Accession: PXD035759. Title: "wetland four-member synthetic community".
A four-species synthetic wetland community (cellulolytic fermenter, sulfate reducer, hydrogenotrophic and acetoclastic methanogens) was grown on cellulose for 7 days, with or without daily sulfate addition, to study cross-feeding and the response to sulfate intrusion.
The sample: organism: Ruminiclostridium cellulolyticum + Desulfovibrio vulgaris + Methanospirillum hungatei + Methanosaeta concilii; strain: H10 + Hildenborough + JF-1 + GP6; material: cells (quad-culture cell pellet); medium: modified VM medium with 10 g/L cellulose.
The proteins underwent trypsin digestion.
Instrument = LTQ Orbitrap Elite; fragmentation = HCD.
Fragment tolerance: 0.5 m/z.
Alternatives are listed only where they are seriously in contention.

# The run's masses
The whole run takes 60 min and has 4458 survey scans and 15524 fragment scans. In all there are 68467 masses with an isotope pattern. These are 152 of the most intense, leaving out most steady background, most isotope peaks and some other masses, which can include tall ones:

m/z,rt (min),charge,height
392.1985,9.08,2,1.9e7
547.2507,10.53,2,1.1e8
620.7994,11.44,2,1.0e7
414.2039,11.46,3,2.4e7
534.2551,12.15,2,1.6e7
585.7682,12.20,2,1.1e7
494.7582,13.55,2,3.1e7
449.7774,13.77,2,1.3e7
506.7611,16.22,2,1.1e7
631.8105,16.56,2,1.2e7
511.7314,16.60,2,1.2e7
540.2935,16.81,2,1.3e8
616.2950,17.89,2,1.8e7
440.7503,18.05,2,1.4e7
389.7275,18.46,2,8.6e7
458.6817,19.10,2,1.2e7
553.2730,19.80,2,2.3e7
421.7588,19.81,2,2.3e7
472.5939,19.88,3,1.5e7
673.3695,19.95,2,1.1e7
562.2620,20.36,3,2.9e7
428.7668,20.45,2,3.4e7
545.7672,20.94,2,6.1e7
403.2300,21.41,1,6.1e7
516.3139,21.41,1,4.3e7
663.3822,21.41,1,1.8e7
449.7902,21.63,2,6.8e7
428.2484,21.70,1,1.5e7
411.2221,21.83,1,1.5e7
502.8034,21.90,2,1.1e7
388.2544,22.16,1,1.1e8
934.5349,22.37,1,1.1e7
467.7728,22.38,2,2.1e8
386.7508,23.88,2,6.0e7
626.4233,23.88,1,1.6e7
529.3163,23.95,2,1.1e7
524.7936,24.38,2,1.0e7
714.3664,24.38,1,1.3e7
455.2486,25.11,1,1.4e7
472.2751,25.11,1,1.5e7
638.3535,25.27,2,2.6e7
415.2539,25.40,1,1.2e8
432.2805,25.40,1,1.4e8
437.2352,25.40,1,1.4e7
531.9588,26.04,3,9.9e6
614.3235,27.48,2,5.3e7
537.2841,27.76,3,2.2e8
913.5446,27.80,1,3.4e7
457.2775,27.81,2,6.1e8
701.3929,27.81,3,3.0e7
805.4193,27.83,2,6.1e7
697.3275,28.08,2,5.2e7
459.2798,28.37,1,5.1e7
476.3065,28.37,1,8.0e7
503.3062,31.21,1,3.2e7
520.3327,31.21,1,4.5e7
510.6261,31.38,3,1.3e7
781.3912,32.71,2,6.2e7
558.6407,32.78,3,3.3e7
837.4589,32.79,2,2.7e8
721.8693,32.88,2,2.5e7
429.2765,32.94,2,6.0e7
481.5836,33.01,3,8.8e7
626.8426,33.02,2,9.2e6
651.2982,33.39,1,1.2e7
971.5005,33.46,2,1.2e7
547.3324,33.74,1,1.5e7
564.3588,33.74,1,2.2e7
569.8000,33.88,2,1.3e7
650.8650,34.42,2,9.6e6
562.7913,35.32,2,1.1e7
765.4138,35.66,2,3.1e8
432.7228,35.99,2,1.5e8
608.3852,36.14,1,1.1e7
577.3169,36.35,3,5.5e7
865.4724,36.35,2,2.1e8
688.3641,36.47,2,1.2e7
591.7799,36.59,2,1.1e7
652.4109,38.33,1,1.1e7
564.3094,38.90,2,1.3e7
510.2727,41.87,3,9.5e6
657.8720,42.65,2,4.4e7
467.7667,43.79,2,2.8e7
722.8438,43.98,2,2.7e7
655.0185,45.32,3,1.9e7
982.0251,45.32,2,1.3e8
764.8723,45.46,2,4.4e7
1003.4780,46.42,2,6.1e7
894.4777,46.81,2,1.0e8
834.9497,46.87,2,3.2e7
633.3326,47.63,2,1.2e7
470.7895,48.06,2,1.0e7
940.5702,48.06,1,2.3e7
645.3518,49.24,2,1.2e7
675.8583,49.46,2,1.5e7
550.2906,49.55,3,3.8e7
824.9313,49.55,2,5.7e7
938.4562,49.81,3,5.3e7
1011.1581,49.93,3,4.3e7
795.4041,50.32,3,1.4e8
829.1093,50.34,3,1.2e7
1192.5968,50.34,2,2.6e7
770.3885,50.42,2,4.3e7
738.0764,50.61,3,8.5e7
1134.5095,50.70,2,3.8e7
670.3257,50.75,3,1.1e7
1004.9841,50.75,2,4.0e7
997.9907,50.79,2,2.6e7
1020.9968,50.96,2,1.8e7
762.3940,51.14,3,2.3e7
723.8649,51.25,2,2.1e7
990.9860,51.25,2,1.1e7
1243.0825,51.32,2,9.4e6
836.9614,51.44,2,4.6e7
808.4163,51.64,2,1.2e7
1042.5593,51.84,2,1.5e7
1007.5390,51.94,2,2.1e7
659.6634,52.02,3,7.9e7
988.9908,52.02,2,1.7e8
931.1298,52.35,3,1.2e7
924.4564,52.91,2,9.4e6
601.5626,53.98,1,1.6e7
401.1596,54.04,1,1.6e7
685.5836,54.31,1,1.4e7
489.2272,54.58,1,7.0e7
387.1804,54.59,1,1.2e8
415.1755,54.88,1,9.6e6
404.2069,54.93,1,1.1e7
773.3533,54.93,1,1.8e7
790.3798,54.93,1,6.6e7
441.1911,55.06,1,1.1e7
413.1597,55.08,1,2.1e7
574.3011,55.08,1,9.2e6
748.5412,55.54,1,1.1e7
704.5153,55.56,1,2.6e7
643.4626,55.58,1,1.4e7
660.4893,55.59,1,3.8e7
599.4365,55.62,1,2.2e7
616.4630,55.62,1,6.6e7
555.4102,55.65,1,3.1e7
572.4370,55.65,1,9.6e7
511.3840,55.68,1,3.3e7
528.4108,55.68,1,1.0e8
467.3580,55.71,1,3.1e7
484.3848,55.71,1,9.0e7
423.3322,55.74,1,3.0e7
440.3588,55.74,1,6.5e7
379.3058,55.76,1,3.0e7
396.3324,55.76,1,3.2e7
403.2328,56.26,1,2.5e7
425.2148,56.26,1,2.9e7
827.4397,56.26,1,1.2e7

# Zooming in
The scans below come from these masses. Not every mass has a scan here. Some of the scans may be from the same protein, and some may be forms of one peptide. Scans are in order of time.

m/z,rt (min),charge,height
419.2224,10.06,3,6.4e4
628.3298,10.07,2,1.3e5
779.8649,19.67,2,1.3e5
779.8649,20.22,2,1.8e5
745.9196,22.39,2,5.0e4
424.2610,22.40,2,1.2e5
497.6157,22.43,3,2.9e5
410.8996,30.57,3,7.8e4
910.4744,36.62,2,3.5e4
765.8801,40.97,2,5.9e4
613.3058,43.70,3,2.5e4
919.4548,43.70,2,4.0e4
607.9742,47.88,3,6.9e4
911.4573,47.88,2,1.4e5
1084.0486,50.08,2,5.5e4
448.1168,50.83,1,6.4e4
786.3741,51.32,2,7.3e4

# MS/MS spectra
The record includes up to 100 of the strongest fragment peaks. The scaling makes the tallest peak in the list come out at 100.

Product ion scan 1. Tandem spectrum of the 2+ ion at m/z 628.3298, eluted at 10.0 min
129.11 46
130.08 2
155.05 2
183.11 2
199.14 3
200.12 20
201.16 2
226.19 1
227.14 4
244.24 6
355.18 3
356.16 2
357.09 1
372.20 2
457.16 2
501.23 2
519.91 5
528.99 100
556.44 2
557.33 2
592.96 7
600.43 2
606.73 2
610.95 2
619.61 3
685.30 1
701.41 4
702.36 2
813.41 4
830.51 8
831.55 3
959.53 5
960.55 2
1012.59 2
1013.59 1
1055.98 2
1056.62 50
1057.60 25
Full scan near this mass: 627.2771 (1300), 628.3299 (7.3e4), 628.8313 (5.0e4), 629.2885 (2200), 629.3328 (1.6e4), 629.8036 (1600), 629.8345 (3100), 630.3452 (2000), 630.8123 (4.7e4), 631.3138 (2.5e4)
Ion assignments: 244.24 [y2 +PK], 372.20 [y3 +Q], 501.23 [y4 +E], 600.43 [y5 +V], 701.41 [y6 +T], 830.51 [y7 +Q[+0.9840]], 959.53 [y8 +E], 1056.62 [y9 +P], 528.99 [y9++], 592.96 [y10++ +K], 200.12 [b2 +AK], 1012.59 [b9], 129.11 [y1-H2O], 226.19 [y2-H2O], 227.14 [y2-NH3], 355.18 [y3-NH3], 813.41 [y7-NH3], 519.91 [y9-H2O++], 619.61 [parent-H2O++], 702.36 [y6 isotope], 831.55 [y7 isotope], 960.55 [y8 isotope], 1013.59 [b9 isotope], 1057.60 [y9 isotope]
Possible sequences:
* AKPEQ[+0.9840]TVEQPK - 85%
Source protein: Transcription termination factor Rho (rho, B8I1N0)

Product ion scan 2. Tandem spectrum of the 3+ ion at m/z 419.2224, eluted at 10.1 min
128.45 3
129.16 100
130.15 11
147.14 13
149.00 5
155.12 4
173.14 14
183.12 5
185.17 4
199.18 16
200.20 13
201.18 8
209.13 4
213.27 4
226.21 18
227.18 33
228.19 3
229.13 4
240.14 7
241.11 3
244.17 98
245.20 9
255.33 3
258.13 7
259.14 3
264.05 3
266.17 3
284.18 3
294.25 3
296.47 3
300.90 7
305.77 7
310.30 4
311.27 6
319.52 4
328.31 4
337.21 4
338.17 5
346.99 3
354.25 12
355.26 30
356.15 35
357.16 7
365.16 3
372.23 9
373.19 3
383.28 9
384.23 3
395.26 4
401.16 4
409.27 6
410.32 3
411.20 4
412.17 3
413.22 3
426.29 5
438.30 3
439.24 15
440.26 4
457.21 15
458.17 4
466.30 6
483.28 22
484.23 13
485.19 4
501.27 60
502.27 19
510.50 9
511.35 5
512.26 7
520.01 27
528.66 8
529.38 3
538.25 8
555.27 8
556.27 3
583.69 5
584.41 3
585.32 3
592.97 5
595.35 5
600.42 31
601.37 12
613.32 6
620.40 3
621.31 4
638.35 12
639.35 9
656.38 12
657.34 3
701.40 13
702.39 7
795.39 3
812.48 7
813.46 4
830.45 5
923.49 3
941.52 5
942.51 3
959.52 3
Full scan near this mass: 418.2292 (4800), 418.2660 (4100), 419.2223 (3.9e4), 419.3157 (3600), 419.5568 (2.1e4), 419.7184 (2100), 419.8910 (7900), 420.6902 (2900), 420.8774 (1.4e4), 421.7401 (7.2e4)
Same neutral mass as scan 1, at another charge and at about the same time. The peaks in common include that scan's y2, y3, y4, y5, y6, y7 and y8.
Ion assignments: 147.14 [y1 +K], 244.17 [y2 +P], 372.23 [y3 +Q], 501.27 [y4 +E], 600.42 [y5 +V], 701.40 [y6 +T], 830.45 [y7 +Q[+0.9840]], 959.52 [y8 +E], 426.29 [b4], 656.38 [b6 +Q[+0.9840]T], 129.16 [y1-H2O], 226.21 [y2-H2O], 227.18 [y2-NH3], 354.25 [y3-H2O], 355.26 [y3-NH3], 483.28 [y4-H2O], 520.01 [y9-H2O++], 183.12 [b2-NH3], 409.27 [b4-NH3], 638.35 [b6-H2O], 502.27 [y4 isotope], 601.37 [y5 isotope], 657.34 [b6 isotope], 702.39 [y6 isotope]
Possible sequences:
* AKPEQ[+0.9840]TVEQPK - 98%
Source protein: Transcription termination factor Rho (rho, B8I1N0)

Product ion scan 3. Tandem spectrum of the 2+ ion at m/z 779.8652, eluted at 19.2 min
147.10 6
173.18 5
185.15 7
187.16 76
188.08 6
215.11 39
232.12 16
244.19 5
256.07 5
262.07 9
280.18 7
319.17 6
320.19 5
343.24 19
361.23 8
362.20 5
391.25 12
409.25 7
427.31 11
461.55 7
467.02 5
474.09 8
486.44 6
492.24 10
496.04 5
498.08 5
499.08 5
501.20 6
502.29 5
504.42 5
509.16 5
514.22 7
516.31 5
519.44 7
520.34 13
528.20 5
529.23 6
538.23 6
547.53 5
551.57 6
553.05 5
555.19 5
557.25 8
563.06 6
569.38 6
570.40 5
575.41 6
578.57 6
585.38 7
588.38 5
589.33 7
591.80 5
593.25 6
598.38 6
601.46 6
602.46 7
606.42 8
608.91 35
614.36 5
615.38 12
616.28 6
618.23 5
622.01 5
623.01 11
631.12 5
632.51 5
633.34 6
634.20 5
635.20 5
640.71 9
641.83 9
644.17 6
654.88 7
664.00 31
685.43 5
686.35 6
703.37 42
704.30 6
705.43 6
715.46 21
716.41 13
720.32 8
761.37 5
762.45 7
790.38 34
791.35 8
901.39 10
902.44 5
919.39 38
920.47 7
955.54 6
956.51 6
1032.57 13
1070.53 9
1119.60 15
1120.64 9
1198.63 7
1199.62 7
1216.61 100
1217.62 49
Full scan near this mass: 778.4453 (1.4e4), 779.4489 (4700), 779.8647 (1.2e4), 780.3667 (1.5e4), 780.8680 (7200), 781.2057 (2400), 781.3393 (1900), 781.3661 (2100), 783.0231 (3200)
Ion assignments: 147.10 [y1 +K], 262.07 [y2 +N[+0.9840]], 391.25 [y3 +E], 492.24 [y4 +T], 606.42 [y5 +N], 703.37 [y6 +P], 790.38 [y7 +S], 919.39 [y8 +E], 1032.57 [y9 +I], 1119.60 [y10 +S], 1216.61 [y11 +P], 608.91 [y11++], 215.11 [b2 +DV], 343.24 [b3 +Q], 244.19 [y2-H2O], 588.38 [y5-H2O], 589.33 [y5-NH3], 685.43 [y6-H2O], 686.35 [y6-NH3], 901.39 [y8-H2O], 1198.63 [y11-H2O], 664.00 [y12-H2O++], 187.16 [a2], 704.30 [y6 isotope], 791.35 [y7 isotope], 920.47 [y8 isotope], 1120.64 [y10 isotope], 1217.62 [y11 isotope]
Possible sequences:
* DVQPSIESPNTEN[+0.9840]K - 99%
Source protein: Transcription termination factor Rho (rho, B8I1N0)

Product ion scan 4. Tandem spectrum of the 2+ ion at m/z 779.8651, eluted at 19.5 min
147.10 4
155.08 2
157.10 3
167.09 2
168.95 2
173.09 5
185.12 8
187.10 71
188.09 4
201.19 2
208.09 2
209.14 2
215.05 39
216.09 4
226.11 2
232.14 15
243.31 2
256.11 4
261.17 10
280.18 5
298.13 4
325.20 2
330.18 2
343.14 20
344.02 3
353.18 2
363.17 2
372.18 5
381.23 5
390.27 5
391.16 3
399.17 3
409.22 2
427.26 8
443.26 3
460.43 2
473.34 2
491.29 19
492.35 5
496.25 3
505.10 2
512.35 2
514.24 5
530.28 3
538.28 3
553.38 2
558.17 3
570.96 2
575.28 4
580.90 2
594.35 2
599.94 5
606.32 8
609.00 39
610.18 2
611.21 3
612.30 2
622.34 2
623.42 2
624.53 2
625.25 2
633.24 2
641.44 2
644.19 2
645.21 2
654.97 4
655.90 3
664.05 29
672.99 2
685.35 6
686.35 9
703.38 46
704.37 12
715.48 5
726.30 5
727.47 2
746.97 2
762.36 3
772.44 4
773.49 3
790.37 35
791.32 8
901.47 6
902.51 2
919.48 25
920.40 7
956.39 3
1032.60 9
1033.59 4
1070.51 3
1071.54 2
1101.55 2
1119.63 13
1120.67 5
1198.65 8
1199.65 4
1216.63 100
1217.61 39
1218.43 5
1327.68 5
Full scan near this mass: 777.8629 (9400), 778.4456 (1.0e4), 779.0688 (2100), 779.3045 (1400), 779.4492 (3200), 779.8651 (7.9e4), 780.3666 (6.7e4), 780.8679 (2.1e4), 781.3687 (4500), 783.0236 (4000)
Same precursor as scan 3 and at about the same time. A modification may sit on another residue here, which would move the fragments between the two sites. Recurring here: that scan's y5, y6, y7, y8, y9, y10, y11 and y11++.
Ion assignments: 147.10 [y1 +K], 261.17 [y2 +N], 390.27 [y3 +E], 491.29 [y4 +T], 606.32 [y5 +N[+0.9840]], 703.38 [y6 +P], 790.37 [y7 +S], 919.48 [y8 +E], 1032.60 [y9 +I], 1119.63 [y10 +S], 1216.63 [y11 +P], 609.00 [y11++], 215.05 [b2 +DV], 343.14 [b3 +Q], 372.18 [y3-H2O], 473.34 [y4-H2O], 685.35 [y6-H2O], 686.35 [y6-NH3], 772.44 [y7-H2O], 901.47 [y8-H2O], 1101.55 [y10-H2O], 1198.65 [y11-H2O], 1327.68 [y12-NH3], 664.05 [y12-H2O++], 325.20 [b3-H2O], 622.34 [b6-H2O], 187.10 [a2], 492.35 [y4 isotope], 704.37 [y6 isotope], 791.32 [y7 isotope], 920.40 [y8 isotope], 1033.59 [y9 isotope], 1120.67 [y10 isotope], 1217.61 [y11 isotope]
Possible sequences:
* DVQPSIESPN[+0.9840]TENK - 98%
Source protein: Transcription termination factor Rho (rho, B8I1N0)

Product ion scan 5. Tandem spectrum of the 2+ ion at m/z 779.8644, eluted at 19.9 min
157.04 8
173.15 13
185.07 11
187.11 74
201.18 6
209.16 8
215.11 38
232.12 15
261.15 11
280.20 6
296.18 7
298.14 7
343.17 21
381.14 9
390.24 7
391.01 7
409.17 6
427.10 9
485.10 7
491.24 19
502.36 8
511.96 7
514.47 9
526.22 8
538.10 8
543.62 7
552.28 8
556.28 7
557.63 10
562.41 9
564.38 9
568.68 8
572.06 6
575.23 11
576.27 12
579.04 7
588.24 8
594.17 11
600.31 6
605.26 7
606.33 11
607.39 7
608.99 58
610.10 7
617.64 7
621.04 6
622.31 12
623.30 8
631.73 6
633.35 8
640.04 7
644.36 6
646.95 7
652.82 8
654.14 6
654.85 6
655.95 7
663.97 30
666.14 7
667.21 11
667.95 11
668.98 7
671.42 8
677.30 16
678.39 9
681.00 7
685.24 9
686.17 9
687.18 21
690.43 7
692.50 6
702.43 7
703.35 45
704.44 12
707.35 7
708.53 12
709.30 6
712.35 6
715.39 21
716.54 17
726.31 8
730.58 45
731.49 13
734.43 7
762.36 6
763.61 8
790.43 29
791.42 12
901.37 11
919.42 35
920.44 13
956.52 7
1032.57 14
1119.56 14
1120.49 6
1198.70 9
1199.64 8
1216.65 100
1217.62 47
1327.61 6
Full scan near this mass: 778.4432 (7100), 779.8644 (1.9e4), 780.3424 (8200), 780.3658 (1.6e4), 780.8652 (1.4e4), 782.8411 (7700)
The same precursor as scan 4 and at about the same time. The peaks in common include scan 4's y5, y6, y7, y8, y9, y10, y11 and y11++.
Ion assignments: 261.15 [y2 +NK], 390.24 [y3 +E], 491.24 [y4 +T], 606.33 [y5 +N[+0.9840]], 703.35 [y6 +P], 790.43 [y7 +S], 919.42 [y8 +E], 1032.57 [y9 +I], 1119.56 [y10 +S], 1216.65 [y11 +P], 608.99 [y11++], 215.11 [b2 +DV], 343.17 [b3 +Q], 588.24 [y5-H2O], 685.24 [y6-H2O], 901.37 [y8-H2O], 1327.61 [y12-NH3], 663.97 [y12-H2O++], 622.31 [b6-H2O], 187.11 [a2], 704.44 [y6 isotope], 791.42 [y7 isotope], 920.44 [y8 isotope], 1120.49 [y10 isotope], 1217.62 [y11 isotope]
Possible sequences:
* DVQPSIESPN[+0.9840]TENK - 95%
Source protein: Transcription termination factor Rho (rho, B8I1N0)

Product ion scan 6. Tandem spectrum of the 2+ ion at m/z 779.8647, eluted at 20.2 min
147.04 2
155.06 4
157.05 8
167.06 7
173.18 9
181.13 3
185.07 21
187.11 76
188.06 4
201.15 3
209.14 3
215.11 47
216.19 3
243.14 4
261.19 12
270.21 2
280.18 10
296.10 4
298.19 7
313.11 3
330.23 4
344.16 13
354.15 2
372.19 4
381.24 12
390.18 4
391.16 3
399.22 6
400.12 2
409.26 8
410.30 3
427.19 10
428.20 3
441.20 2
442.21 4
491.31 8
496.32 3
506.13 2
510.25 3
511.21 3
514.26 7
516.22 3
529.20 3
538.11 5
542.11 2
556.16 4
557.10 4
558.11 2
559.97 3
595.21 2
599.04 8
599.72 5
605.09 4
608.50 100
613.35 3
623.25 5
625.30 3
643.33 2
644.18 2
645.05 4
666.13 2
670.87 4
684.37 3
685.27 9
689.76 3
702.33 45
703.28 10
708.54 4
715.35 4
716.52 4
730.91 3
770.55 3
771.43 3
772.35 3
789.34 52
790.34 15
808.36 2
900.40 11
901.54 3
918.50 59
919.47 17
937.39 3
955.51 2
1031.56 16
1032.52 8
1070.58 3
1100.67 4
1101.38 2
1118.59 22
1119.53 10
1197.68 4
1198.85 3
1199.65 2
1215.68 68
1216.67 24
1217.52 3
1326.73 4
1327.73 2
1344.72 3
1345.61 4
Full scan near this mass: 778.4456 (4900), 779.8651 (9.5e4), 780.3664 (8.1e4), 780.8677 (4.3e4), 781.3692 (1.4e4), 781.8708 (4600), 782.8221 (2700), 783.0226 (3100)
The same precursor as scan 5 and at about the same time. A modification may sit on another residue here, which would move the fragments between the two sites. Recurring here: scan 5's b2, y2, y3, y4 and y11++.
Ion assignments: 147.04 [y1 +K], 261.19 [y2 +N], 390.18 [y3 +E], 491.31 [y4 +T], 702.33 [y6 +PN], 789.34 [y7 +S], 918.50 [y8 +E], 1031.56 [y9 +I], 1118.59 [y10 +S], 1215.68 [y11 +P], 608.50 [y11++], 1344.72 [y12 +Q[+0.9840]], 215.11 [b2 +DV], 344.16 [b3 +Q[+0.9840]], 441.20 [b4 +P], 243.14 [y2-H2O], 372.19 [y3-H2O], 684.37 [y6-H2O], 685.27 [y6-NH3], 900.40 [y8-H2O], 1197.68 [y11-H2O], 1326.73 [y12-H2O], 510.25 [b5-H2O], 511.21 [b5-NH3], 623.25 [b6-H2O], 937.39 [b9-NH3], 187.11 [a2], 613.35 [a6], 703.28 [y6 isotope], 790.34 [y7 isotope], 901.54 [y8-H2O isotope], 919.47 [y8 isotope], 1032.52 [y9 isotope], 1119.53 [y10 isotope], 1198.85 [y11-H2O isotope], 1216.67 [y11 isotope]
Possible sequences:
* DVQ[+0.9840]PSIESPNTENK - 99%
Source protein: Transcription termination factor Rho (rho, B8I1N0)

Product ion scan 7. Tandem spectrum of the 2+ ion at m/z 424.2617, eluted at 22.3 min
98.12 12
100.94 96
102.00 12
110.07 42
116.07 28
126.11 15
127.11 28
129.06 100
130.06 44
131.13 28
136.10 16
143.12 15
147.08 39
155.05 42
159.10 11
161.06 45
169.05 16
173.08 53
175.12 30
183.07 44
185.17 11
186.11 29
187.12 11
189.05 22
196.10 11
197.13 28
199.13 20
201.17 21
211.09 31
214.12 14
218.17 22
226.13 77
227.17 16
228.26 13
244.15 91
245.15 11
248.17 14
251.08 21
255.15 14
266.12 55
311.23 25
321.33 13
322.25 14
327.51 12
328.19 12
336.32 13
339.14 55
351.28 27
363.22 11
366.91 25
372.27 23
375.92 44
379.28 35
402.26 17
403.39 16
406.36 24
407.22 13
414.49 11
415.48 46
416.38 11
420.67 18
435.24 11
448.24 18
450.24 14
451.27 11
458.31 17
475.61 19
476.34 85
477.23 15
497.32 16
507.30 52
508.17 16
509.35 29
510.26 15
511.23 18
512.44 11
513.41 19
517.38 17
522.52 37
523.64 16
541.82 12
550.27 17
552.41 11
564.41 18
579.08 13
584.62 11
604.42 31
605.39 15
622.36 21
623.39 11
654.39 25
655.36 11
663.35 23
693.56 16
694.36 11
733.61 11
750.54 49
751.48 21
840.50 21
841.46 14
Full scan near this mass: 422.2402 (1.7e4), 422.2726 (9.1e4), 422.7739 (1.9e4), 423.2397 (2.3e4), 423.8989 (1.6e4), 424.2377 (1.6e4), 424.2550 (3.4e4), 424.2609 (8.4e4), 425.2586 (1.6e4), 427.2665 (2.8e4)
Ion assignments: 147.08 [y1 +K], 244.15 [y2 +P], 372.27 [y3 +K], 509.35 [y4 +H], 622.36 [y5 +L], 750.54 [y7 +GA], 375.92 [y7++], 155.05 [b2 +PG], 226.13 [b3 +A], 339.14 [b4 +L], 476.34 [b5 +H], 604.42 [b6 +K], 129.06 [y1-H2O], 458.31 [b5-H2O], 127.11 [a2], 415.48 [parent-H2O++], 110.07 [imm H], 477.23 [b5 isotope], 623.39 [y5 isotope], 751.48 [y7 isotope]
Possible sequences:
* PGALHKPK - 99%
Source protein: Transcription termination factor Rho (rho, B8I1N0)

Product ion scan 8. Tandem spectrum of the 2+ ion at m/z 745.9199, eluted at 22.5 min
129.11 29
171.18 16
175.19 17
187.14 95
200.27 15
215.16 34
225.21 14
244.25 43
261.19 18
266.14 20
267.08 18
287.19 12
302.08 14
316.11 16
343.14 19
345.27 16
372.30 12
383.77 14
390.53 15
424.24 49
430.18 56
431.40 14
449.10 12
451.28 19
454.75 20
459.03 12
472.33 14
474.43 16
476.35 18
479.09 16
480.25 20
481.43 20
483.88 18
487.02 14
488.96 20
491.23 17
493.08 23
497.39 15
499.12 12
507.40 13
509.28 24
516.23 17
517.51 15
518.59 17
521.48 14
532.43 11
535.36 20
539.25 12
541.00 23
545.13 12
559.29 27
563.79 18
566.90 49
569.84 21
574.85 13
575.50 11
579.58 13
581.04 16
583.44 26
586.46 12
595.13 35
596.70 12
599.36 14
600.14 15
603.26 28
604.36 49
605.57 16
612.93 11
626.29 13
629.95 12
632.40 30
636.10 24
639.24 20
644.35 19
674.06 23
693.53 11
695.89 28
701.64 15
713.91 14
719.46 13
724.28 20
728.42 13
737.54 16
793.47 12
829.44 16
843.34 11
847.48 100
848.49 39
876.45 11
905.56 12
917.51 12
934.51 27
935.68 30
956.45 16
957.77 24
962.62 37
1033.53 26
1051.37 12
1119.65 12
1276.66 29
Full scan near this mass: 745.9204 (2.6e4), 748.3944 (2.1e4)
Against scan 7, this peptide measures about 643.32 Da heavier. The two peak together, so the shorter may have broken off the longer in the ion source. The peaks in common include that scan's y2, y3 and y4. Shifted by that mass: that scan's b5 to 1119.65 (b12 here).
Ion assignments: 244.25 [y2 +PK], 372.30 [y3 +K], 509.28 [y4 +H], 693.53 [y6 +AL], 847.48 [y8 +PG], 424.24 [y8++], 962.62 [y9 +D], 566.90 [y11++ +GL], 595.13 [y12++ +G], 1276.66 [y13 +S], 215.16 [b2 +TL], 302.08 [b3 +S], 644.35 [b7], 1119.65 [b12], 129.11 [y1-H2O], 604.36 [y5-H2O], 626.29 [b7-H2O], 187.14 [a2], 848.49 [y8 isotope]
Possible sequences:
* TLSGGLDPGALHKPK - 99%
Source protein: Transcription termination factor Rho (rho, B8I1N0)

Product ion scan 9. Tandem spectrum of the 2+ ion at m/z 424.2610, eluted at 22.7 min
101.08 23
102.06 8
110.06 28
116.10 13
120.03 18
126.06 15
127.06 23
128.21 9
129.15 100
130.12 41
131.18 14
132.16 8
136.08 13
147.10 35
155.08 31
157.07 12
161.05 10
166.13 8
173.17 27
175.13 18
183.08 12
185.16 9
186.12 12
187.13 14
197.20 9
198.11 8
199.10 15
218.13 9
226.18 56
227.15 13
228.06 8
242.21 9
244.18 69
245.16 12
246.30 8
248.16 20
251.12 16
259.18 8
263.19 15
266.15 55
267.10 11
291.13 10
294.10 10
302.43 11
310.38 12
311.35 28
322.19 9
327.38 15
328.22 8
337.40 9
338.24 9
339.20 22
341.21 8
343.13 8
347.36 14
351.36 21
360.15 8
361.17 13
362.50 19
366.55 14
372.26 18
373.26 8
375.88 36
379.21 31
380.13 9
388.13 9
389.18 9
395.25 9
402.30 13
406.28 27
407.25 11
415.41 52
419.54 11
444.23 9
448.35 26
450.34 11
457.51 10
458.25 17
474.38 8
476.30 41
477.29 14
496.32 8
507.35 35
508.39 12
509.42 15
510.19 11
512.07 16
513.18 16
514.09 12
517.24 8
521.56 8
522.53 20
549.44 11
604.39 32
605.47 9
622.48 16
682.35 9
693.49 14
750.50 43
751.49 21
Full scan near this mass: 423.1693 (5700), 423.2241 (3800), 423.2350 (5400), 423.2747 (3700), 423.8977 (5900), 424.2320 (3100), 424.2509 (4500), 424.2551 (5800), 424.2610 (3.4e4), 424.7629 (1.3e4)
The same precursor as scan 7 and at about the same time. Shared peaks include that scan's b6, y1, y2, y3, y4, y5, y7 and y7++.
Ion assignments: 147.10 [y1 +K], 244.18 [y2 +P], 372.26 [y3 +K], 509.42 [y4 +H], 622.48 [y5 +L], 693.49 [y6 +A], 750.50 [y7 +G], 375.88 [y7++], 155.08 [b2 +PG], 226.18 [b3 +A], 339.20 [b4 +L], 476.30 [b5 +H], 604.39 [b6 +K], 129.15 [y1-H2O], 458.25 [b5-H2O], 127.06 [a2], 415.41 [parent-H2O++], 110.06 [imm H], 477.29 [b5 isotope], 605.47 [b6 isotope], 751.49 [y7 isotope]
Possible sequences:
* PGALHKPK - 99%
Source protein: Transcription termination factor Rho (rho, B8I1N0)

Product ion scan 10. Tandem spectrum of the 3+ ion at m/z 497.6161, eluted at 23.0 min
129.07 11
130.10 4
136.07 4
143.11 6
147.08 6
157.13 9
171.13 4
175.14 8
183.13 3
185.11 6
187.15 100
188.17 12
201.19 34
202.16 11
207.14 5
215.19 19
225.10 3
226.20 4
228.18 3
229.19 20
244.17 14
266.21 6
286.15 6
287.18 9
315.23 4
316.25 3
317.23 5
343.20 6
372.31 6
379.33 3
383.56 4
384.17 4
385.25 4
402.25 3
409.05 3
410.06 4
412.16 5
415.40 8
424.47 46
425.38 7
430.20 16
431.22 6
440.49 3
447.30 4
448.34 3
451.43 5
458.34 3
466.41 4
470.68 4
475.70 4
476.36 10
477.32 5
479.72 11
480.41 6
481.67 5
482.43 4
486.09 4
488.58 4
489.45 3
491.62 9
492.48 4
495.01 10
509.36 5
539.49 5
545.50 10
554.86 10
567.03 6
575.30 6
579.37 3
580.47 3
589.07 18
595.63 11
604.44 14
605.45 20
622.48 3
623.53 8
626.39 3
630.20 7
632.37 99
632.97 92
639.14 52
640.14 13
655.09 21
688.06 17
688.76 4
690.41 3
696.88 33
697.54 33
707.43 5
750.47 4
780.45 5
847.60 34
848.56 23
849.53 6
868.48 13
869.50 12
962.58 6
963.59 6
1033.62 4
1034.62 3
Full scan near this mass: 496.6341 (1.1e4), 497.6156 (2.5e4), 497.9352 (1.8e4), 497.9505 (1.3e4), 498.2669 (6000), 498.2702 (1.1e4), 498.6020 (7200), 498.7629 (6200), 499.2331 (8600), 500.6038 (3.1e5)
The same neutral mass as scan 8, in a different charge state. Recurring here: scan 8's b2, y2, y3, y4, y8, y8++, y9 and y12++.
Ion assignments: 147.08 [y1 +K], 244.17 [y2 +P], 372.31 [y3 +K], 509.36 [y4 +H], 622.48 [y5 +L], 750.47 [y7 +GA], 847.60 [y8 +P], 424.47 [y8++], 962.58 [y9 +D], 595.63 [y12++ +GGL], 639.14 [y13++ +S], 215.19 [b2 +TL], 129.07 [y1-H2O], 604.44 [y5-H2O], 605.45 [y5-NH3], 187.15 [a2], 848.56 [y8 isotope]
Possible sequences:
* TLSGGLDPGALHKPK - 99%
Source protein: Transcription termination factor Rho (rho, B8I1N0)

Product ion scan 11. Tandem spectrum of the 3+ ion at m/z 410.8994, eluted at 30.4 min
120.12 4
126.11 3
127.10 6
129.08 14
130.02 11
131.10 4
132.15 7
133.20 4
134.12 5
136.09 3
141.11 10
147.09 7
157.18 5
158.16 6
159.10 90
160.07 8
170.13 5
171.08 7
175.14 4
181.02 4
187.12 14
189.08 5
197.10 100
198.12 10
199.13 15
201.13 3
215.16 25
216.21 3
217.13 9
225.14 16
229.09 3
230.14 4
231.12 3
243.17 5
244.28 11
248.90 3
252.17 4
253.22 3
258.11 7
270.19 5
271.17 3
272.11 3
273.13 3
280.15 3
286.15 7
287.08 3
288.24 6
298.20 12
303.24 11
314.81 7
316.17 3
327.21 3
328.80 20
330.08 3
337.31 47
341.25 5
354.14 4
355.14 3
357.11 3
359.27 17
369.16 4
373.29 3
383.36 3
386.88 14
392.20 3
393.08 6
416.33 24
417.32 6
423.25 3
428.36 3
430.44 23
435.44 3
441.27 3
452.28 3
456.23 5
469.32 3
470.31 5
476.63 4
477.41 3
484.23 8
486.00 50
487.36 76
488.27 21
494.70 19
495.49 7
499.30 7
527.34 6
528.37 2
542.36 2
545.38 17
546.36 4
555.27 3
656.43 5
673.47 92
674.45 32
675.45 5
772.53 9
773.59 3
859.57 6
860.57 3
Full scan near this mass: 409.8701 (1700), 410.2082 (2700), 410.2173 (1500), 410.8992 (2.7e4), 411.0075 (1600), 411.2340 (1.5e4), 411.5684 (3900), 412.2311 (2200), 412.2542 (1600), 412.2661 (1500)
Ion assignments: 147.09 [y1 +K], 303.24 [y2 +R], 416.33 [y3 +I], 487.36 [y4 +A], 244.28 [y4++], 673.47 [y5 +W], 337.31 [y5++], 772.53 [y6 +V], 386.88 [y6++], 859.57 [y7 +S], 430.44 [y7++], 494.70 [y8++ +E], 243.17 [b2 +EL], 129.08 [y1-H2O], 486.00 [y8-H2O++], 215.16 [a2], 225.14 [b2-H2O or y5+++], 159.10 [imm W], 417.32 [y3 isotope], 488.27 [y4 isotope], 674.45 [y5 isotope], 773.59 [y6 isotope], 860.57 [y7 isotope]
Possible sequences:
* ELESVWAIRK - 99%
Source protein: Transcription termination factor Rho (rho, B8I1N0)

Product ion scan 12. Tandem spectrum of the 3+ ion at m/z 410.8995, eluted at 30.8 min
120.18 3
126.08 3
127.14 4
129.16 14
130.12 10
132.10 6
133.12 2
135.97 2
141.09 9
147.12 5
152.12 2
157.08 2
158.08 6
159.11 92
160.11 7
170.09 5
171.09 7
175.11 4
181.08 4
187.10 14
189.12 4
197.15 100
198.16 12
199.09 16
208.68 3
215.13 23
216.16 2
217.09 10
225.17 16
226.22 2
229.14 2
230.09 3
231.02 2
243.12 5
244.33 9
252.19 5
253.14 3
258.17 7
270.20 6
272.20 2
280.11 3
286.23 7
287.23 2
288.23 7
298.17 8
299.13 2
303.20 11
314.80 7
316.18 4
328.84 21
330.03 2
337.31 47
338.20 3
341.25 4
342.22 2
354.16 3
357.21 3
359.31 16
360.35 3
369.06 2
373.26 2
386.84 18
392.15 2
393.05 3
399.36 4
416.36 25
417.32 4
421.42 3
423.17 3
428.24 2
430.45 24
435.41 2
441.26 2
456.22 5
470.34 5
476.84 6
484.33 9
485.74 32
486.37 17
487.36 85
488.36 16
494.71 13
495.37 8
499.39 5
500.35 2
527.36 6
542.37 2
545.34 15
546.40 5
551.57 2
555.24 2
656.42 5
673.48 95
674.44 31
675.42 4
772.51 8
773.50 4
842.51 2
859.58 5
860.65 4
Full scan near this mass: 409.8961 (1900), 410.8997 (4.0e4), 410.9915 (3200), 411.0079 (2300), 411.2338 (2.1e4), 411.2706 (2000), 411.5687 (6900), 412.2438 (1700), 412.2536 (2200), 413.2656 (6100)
The same precursor as scan 11 and at about the same time. Recurring here: scan 11's y4++, y5, y5++, y6, y6++, y7, y7++ and y8++.
Ion assignments: 147.12 [y1 +K], 303.20 [y2 +R], 416.36 [y3 +I], 487.36 [y4 +A], 244.33 [y4++], 673.48 [y5 +W], 337.31 [y5++], 772.51 [y6 +V], 386.84 [y6++], 859.58 [y7 +S], 430.45 [y7++], 494.71 [y8++ +E], 243.12 [b2 +EL], 129.16 [y1-H2O], 215.13 [a2], 225.17 [b2-H2O or y5+++], 159.11 [imm W], 417.32 [y3 isotope], 488.36 [y4 isotope], 674.44 [y5 isotope], 773.50 [y6 isotope], 860.65 [y7 isotope]
Possible sequences:
* ELESVWAIRK - 99%
Source protein: Transcription termination factor Rho (rho, B8I1N0)

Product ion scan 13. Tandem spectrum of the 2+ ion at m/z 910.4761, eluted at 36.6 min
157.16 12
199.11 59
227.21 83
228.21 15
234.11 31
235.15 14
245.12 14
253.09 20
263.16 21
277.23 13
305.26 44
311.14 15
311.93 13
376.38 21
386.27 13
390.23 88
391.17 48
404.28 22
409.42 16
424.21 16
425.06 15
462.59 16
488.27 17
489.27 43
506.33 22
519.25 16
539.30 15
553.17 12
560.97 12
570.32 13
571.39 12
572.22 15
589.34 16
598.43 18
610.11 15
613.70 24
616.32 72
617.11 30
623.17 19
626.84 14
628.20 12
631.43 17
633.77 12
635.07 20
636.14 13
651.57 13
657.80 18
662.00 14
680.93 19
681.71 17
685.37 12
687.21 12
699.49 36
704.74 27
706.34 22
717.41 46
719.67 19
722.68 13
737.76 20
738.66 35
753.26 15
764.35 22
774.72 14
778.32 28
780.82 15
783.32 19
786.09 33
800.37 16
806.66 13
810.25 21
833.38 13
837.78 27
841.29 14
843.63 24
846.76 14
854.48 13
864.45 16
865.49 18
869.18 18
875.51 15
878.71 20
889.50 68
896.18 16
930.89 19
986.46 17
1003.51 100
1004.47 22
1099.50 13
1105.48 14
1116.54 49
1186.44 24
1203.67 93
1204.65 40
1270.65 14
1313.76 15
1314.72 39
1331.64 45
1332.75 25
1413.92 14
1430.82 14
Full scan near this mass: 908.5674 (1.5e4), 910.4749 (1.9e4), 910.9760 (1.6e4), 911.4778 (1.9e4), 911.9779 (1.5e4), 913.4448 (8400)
Ion assignments: 234.11 [y2 +SK], 305.26 [y3 +A], 404.28 [y4 +V], 519.25 [y5 +D], 616.32 [y6 +P], 717.41 [y7 +T], 889.50 [y9 +GD], 1003.51 [y10 +N], 1116.54 [y11 +I], 1203.67 [y12 +S], 1331.64 [y13 +Q], 1430.82 [y14 +V], 227.21 [b2 +LL], 390.23 [b3 +Y], 489.27 [b4 +V], 386.27 [y4-H2O], 986.46 [y10-NH3], 199.11 [a2], 589.34 [a5], 1004.47 [y10 isotope], 1332.75 [y13 isotope]
Possible sequences:
* LLYVQSINGDTPDVASK - 99%
Source protein: Transcription termination factor Rho (rho, B8I1N0)

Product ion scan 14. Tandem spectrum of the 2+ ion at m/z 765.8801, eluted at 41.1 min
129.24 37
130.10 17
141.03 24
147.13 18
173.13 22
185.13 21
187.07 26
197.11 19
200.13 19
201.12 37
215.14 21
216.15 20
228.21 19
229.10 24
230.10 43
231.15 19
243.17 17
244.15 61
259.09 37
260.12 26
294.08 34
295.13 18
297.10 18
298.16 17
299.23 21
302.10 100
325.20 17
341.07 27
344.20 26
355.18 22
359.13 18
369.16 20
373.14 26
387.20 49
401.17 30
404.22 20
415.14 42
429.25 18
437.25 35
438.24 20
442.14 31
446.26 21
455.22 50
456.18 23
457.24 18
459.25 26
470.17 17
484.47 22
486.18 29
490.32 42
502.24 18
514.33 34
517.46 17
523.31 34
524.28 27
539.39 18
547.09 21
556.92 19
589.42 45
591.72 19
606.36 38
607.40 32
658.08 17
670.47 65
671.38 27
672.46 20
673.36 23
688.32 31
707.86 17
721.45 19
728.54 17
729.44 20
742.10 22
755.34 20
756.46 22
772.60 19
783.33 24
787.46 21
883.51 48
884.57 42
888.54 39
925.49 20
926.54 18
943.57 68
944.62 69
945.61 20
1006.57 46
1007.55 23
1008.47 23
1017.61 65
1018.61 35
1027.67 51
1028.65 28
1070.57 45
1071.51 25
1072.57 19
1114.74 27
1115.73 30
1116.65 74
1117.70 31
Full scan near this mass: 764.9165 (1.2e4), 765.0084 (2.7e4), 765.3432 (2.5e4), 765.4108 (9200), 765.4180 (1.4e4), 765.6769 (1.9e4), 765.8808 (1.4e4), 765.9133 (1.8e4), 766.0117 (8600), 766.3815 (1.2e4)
Ion assignments: 147.13 [y1 +K], 244.15 [y2 +P], 373.14 [y3 +E], 502.24 [y4 +E], 589.42 [y5 +S], 688.32 [y6 +V], 787.46 [y7 +V], 888.54 [y8 +T], 1017.61 [y9 +E], 1116.65 [y10 +V], 187.07 [b2 +AD], 302.10 [b3 +N[+0.9840]], 415.14 [b4 +I], 514.33 [b5 +V], 129.24 [y1-H2O], 925.49 [b9-NH3], 1018.61 [y9 isotope], 1117.70 [y10 isotope]
Possible sequences:
* ADN[+0.9840]IVETVVSEEPK - 98%
Source protein: Transcription termination factor Rho (rho, B8I1N0)

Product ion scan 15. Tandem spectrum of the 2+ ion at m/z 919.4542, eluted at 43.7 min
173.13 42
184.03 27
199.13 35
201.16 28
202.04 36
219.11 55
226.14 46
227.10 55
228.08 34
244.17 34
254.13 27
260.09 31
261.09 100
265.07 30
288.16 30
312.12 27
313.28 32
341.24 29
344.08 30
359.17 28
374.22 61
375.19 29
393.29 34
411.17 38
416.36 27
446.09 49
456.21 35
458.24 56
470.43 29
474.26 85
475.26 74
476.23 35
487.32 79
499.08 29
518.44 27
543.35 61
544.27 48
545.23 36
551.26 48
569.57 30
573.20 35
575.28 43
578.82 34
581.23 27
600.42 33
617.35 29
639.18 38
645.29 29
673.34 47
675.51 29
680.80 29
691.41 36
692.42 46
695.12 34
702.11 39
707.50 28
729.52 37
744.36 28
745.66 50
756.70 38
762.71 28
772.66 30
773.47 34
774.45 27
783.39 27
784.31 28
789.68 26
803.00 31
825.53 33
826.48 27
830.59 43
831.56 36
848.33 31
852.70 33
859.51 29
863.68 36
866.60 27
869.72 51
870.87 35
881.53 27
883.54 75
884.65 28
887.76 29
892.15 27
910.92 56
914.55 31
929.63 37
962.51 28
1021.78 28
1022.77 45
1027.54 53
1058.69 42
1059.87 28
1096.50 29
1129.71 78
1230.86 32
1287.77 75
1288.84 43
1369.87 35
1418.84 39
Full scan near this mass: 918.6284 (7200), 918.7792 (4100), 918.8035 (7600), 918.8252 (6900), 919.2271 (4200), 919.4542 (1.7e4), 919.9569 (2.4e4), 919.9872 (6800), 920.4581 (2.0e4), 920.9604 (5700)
Ion assignments: 261.09 [y2 +NK], 374.22 [y3 +I], 487.32 [y4 +L], 600.42 [y5 +I], 729.52 [y6 +E], 830.59 [y7 +T], 929.63 [y8 +V], 1058.69 [y9 +E], 1129.71 [y10 +A], 1230.86 [y11 +T], 1287.77 [y12 +G], 1418.84 [y13 +M], 219.11 [b2 +AM[+15.9949]], 551.26 [b5 +SNM], 201.16 [b2-H2O], 288.16 [b3-H2O], 1059.87 [y9 isotope], 1288.84 [y12 isotope]
Possible sequences:
* AM[+15.9949]SNMGTAEVTEILINK - 98%
Source protein: Transcription termination factor Rho (rho, B8I1N0)

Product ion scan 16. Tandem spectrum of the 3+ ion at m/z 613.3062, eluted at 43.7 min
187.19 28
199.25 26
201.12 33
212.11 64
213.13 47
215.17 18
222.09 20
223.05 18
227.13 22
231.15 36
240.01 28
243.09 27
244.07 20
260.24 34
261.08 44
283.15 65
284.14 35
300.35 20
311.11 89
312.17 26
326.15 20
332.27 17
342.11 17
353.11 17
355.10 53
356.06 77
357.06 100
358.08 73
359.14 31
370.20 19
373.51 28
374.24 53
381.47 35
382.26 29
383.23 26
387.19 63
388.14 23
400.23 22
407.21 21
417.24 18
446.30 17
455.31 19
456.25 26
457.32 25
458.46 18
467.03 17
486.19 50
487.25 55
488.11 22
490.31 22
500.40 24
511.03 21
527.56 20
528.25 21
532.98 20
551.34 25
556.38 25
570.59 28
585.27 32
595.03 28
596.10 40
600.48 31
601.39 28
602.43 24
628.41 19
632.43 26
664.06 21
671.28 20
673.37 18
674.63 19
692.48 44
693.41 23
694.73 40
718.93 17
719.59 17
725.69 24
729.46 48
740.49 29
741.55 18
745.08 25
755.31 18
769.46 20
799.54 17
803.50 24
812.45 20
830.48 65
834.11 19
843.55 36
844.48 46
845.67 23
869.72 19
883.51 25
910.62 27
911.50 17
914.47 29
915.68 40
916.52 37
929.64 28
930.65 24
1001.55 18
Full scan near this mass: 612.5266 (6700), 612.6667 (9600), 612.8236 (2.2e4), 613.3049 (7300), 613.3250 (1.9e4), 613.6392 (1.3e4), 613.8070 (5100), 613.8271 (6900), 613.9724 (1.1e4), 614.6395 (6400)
Same neutral mass as scan 15, in a different charge state and at about the same time. A modification may sit on another residue here, which would move the fragments between the two sites. The peaks in common include scan 15's y2, y3, y4, y5, y6, y7 and y8.
Ion assignments: 261.08 [y2 +NK], 374.24 [y3 +I], 487.25 [y4 +L], 600.48 [y5 +I], 729.46 [y6 +E], 830.48 [y7 +T], 929.64 [y8 +V], 455.31 [b9++], 243.09 [y2-H2O], 812.45 [y7-H2O], 488.11 [y4 isotope]
Possible sequences:
* AMSNM[+15.9949]GTAEVTEILINK - 70%
* AM[+15.9949]SNMGTAEVTEILINK - 30%
Source protein: Transcription termination factor Rho (rho, B8I1N0)

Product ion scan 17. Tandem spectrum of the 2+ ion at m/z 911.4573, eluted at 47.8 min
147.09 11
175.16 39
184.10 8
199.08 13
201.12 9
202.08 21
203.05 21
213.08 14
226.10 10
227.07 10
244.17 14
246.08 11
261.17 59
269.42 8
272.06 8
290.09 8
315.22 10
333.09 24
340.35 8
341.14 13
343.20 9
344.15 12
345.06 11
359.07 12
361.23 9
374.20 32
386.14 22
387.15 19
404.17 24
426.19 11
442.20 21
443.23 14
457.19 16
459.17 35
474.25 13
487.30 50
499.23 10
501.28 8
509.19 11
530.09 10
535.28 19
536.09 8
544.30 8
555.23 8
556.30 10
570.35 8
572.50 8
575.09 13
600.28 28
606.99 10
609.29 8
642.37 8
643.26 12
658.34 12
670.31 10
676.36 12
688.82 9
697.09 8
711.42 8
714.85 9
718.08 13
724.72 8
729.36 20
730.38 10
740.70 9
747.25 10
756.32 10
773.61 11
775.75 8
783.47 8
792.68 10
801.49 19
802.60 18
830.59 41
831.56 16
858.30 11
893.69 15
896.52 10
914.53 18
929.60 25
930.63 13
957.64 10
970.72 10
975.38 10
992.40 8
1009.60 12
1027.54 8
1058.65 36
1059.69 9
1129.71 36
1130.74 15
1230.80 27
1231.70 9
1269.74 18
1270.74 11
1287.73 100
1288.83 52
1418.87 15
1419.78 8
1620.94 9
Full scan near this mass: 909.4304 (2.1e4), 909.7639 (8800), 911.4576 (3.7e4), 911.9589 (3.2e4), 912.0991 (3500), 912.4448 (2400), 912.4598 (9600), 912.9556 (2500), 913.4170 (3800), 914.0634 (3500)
Relative to scan 15, the neutral mass is about 15.99 Da lighter. Recurring here: that scan's y6, y7, y8, y9, y10, y11, y12 and y13. Shifted by that mass: scan 15's b2 to 203.05, b5 to 535.28.
Ion assignments: 147.09 [y1 +K], 261.17 [y2 +N], 374.20 [y3 +I], 487.30 [y4 +L], 600.28 [y5 +I], 729.36 [y6 +E], 830.59 [y7 +T], 929.60 [y8 +V], 1058.65 [y9 +E], 1129.71 [y10 +A], 1230.80 [y11 +T], 1287.73 [y12 +G], 1418.87 [y13 +M], 203.05 [b2 +AM], 290.09 [b3 +S], 404.17 [b4 +N], 535.28 [b5 +M], 992.40 [b10], 244.17 [y2-NH3], 711.42 [y6-H2O], 1269.74 [y12-H2O], 272.06 [b3-H2O], 386.14 [b4-H2O], 747.25 [b8-NH3], 975.38 [b10-NH3], 175.16 [a2], 536.09 [b5 isotope], 730.38 [y6 isotope], 831.56 [y7 isotope], 930.63 [y8 isotope], 1059.69 [y9 isotope], 1130.74 [y10 isotope], 1231.70 [y11 isotope], 1288.83 [y12 isotope], 1419.78 [y13 isotope]
Possible sequences:
* AMSNMGTAEVTEILINK - 99%
Source protein: Transcription termination factor Rho (rho, B8I1N0)

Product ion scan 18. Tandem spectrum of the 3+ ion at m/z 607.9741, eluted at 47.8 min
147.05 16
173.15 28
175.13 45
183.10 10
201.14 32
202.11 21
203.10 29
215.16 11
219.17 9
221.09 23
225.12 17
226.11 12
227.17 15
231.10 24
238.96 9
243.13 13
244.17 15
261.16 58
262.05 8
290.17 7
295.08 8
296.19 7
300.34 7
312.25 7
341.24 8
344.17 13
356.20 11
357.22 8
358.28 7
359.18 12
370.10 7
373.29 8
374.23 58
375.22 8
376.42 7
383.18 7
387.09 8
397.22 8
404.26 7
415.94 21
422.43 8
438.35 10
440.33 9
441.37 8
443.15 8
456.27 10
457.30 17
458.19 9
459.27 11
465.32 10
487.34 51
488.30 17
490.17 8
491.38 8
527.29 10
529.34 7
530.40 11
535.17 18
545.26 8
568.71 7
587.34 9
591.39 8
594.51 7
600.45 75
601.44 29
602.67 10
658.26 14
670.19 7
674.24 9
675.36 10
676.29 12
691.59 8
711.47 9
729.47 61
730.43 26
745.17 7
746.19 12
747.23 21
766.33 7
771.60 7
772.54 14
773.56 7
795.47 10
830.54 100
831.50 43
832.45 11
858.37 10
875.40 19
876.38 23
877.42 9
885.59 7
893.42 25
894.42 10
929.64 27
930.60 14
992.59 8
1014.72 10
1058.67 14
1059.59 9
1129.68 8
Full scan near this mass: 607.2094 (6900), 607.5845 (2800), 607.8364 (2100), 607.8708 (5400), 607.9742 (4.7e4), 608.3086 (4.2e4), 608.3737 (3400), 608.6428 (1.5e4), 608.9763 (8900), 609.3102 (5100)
The same neutral mass as scan 17, in a different charge state and at about the same time. The peaks in common include scan 17's y3, y4, y5, y6, y7, y8, y9 and y10.
Ion assignments: 147.05 [y1 +K], 261.16 [y2 +N], 374.23 [y3 +I], 487.34 [y4 +L], 600.45 [y5 +I], 729.47 [y6 +E], 830.54 [y7 +T], 415.94 [y7++], 929.64 [y8 +V], 465.32 [y8++], 1058.67 [y9 +E], 1129.68 [y10 +A], 203.10 [b2 +AM], 290.17 [b3 +S], 404.26 [b4 +N], 535.17 [b5 +M], 893.42 [b9], 243.13 [y2-H2O], 356.20 [y3-H2O], 711.47 [y6-H2O], 387.09 [b4-NH3], 676.29 [b7-NH3], 875.40 [b9-H2O], 438.35 [b9-H2O++], 772.54 [b15-H2O++], 175.13 [a2], 244.17 [y2-NH3 or y4++], 375.22 [y3 isotope], 488.30 [y4 isotope], 601.44 [y5 isotope], 730.43 [y6 isotope], 831.50 [y7 isotope], 894.42 [b9 isotope], 930.60 [y8 isotope], 1059.59 [y9 isotope]
Possible sequences:
* AMSNMGTAEVTEILINK - 99%
Source protein: Transcription termination factor Rho (rho, B8I1N0)

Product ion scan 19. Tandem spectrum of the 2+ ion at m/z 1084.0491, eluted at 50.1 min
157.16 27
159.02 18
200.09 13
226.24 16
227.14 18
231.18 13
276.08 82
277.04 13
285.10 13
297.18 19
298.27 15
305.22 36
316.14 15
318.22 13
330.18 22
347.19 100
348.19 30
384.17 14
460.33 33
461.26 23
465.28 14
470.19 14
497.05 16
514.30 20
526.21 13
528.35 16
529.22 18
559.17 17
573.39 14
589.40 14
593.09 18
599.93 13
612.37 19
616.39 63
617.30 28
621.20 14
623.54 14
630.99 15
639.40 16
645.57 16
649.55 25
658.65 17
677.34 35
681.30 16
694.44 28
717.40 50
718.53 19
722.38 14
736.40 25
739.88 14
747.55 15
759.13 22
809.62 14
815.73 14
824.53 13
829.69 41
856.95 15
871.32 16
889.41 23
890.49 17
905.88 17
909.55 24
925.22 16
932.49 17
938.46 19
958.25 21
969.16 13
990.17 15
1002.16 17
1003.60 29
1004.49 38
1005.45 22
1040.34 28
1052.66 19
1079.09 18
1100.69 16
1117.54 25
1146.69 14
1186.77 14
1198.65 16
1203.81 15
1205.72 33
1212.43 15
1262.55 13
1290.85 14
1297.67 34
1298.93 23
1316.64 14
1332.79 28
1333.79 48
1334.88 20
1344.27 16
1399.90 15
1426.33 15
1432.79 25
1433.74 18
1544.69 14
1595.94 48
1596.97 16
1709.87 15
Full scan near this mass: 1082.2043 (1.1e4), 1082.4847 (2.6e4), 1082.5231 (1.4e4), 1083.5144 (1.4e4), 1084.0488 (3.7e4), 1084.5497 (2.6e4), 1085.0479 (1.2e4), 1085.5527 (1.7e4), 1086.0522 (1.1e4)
Compared with scan 13, the neutral mass is about 347.15 Da heavier. Recurring here: that scan's y3, y6, y7 and y9.
Ion assignments: 305.22 [y3 +ASK], 616.39 [y6 +PDV], 717.40 [y7 +T], 889.41 [y9 +GD], 1004.49 [y10 +N[+0.9840]], 1117.54 [y11 +I], 1332.79 [y13 +QS], 276.08 [b2 +FQ], 347.19 [b3 +A], 460.33 [b4 +L], 573.39 [b5 +L], 736.40 [b6 +Y], 330.18 [b3-NH3], 1146.69 [b10-NH3], 1432.79 [b13-H2O], 617.30 [y6 isotope], 718.53 [y7 isotope], 1005.45 [y10 isotope]
Possible sequences:
* FQALLYVQSIN[+0.9840]GDTPDVASK - 85%
* FQALLYVQ[+0.9840]SINGDTPDVASK - 10%
Source protein: Transcription termination factor Rho (rho, B8I1N0)

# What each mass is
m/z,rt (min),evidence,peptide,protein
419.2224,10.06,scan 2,AKPEQ[+0.9840]TVEQPK,rho
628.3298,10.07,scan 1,AKPEQ[+0.9840]TVEQPK,rho
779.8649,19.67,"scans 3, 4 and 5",DVQPSIESPNTEN[+0.9840]K,rho
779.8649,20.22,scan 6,DVQ[+0.9840]PSIESPNTENK,rho
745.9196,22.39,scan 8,TLSGGLDPGALHKPK,rho
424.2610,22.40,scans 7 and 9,PGALHKPK,rho
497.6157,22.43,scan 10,TLSGGLDPGALHKPK,rho
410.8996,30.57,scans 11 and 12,ELESVWAIRK,rho
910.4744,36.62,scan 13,LLYVQSINGDTPDVASK,rho
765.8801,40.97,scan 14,ADN[+0.9840]IVETVVSEEPK,rho
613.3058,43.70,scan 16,AMSNM[+15.9949]GTAEVTEILINK (site uncertain),rho
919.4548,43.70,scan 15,AM[+15.9949]SNMGTAEVTEILINK,rho
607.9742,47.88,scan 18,AMSNMGTAEVTEILINK,rho
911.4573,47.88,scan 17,AMSNMGTAEVTEILINK,rho
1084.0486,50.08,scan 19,FQALLYVQSIN[+0.9840]GDTPDVASK (site uncertain),rho
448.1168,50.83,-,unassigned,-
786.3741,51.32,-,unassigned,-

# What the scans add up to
- Scans 1, 2, 3, 4, 5, 6, 7, 8, 9, 10, 11, 12, 13, 14, 15, 16, 17, 18 and 19: 9 peptides of Transcription termination factor Rho (rho, B8I1N0). These scans cover residues 47-60, 167-180, 209-219, 375-394, 546-560 and 638-664 of its 690 residues.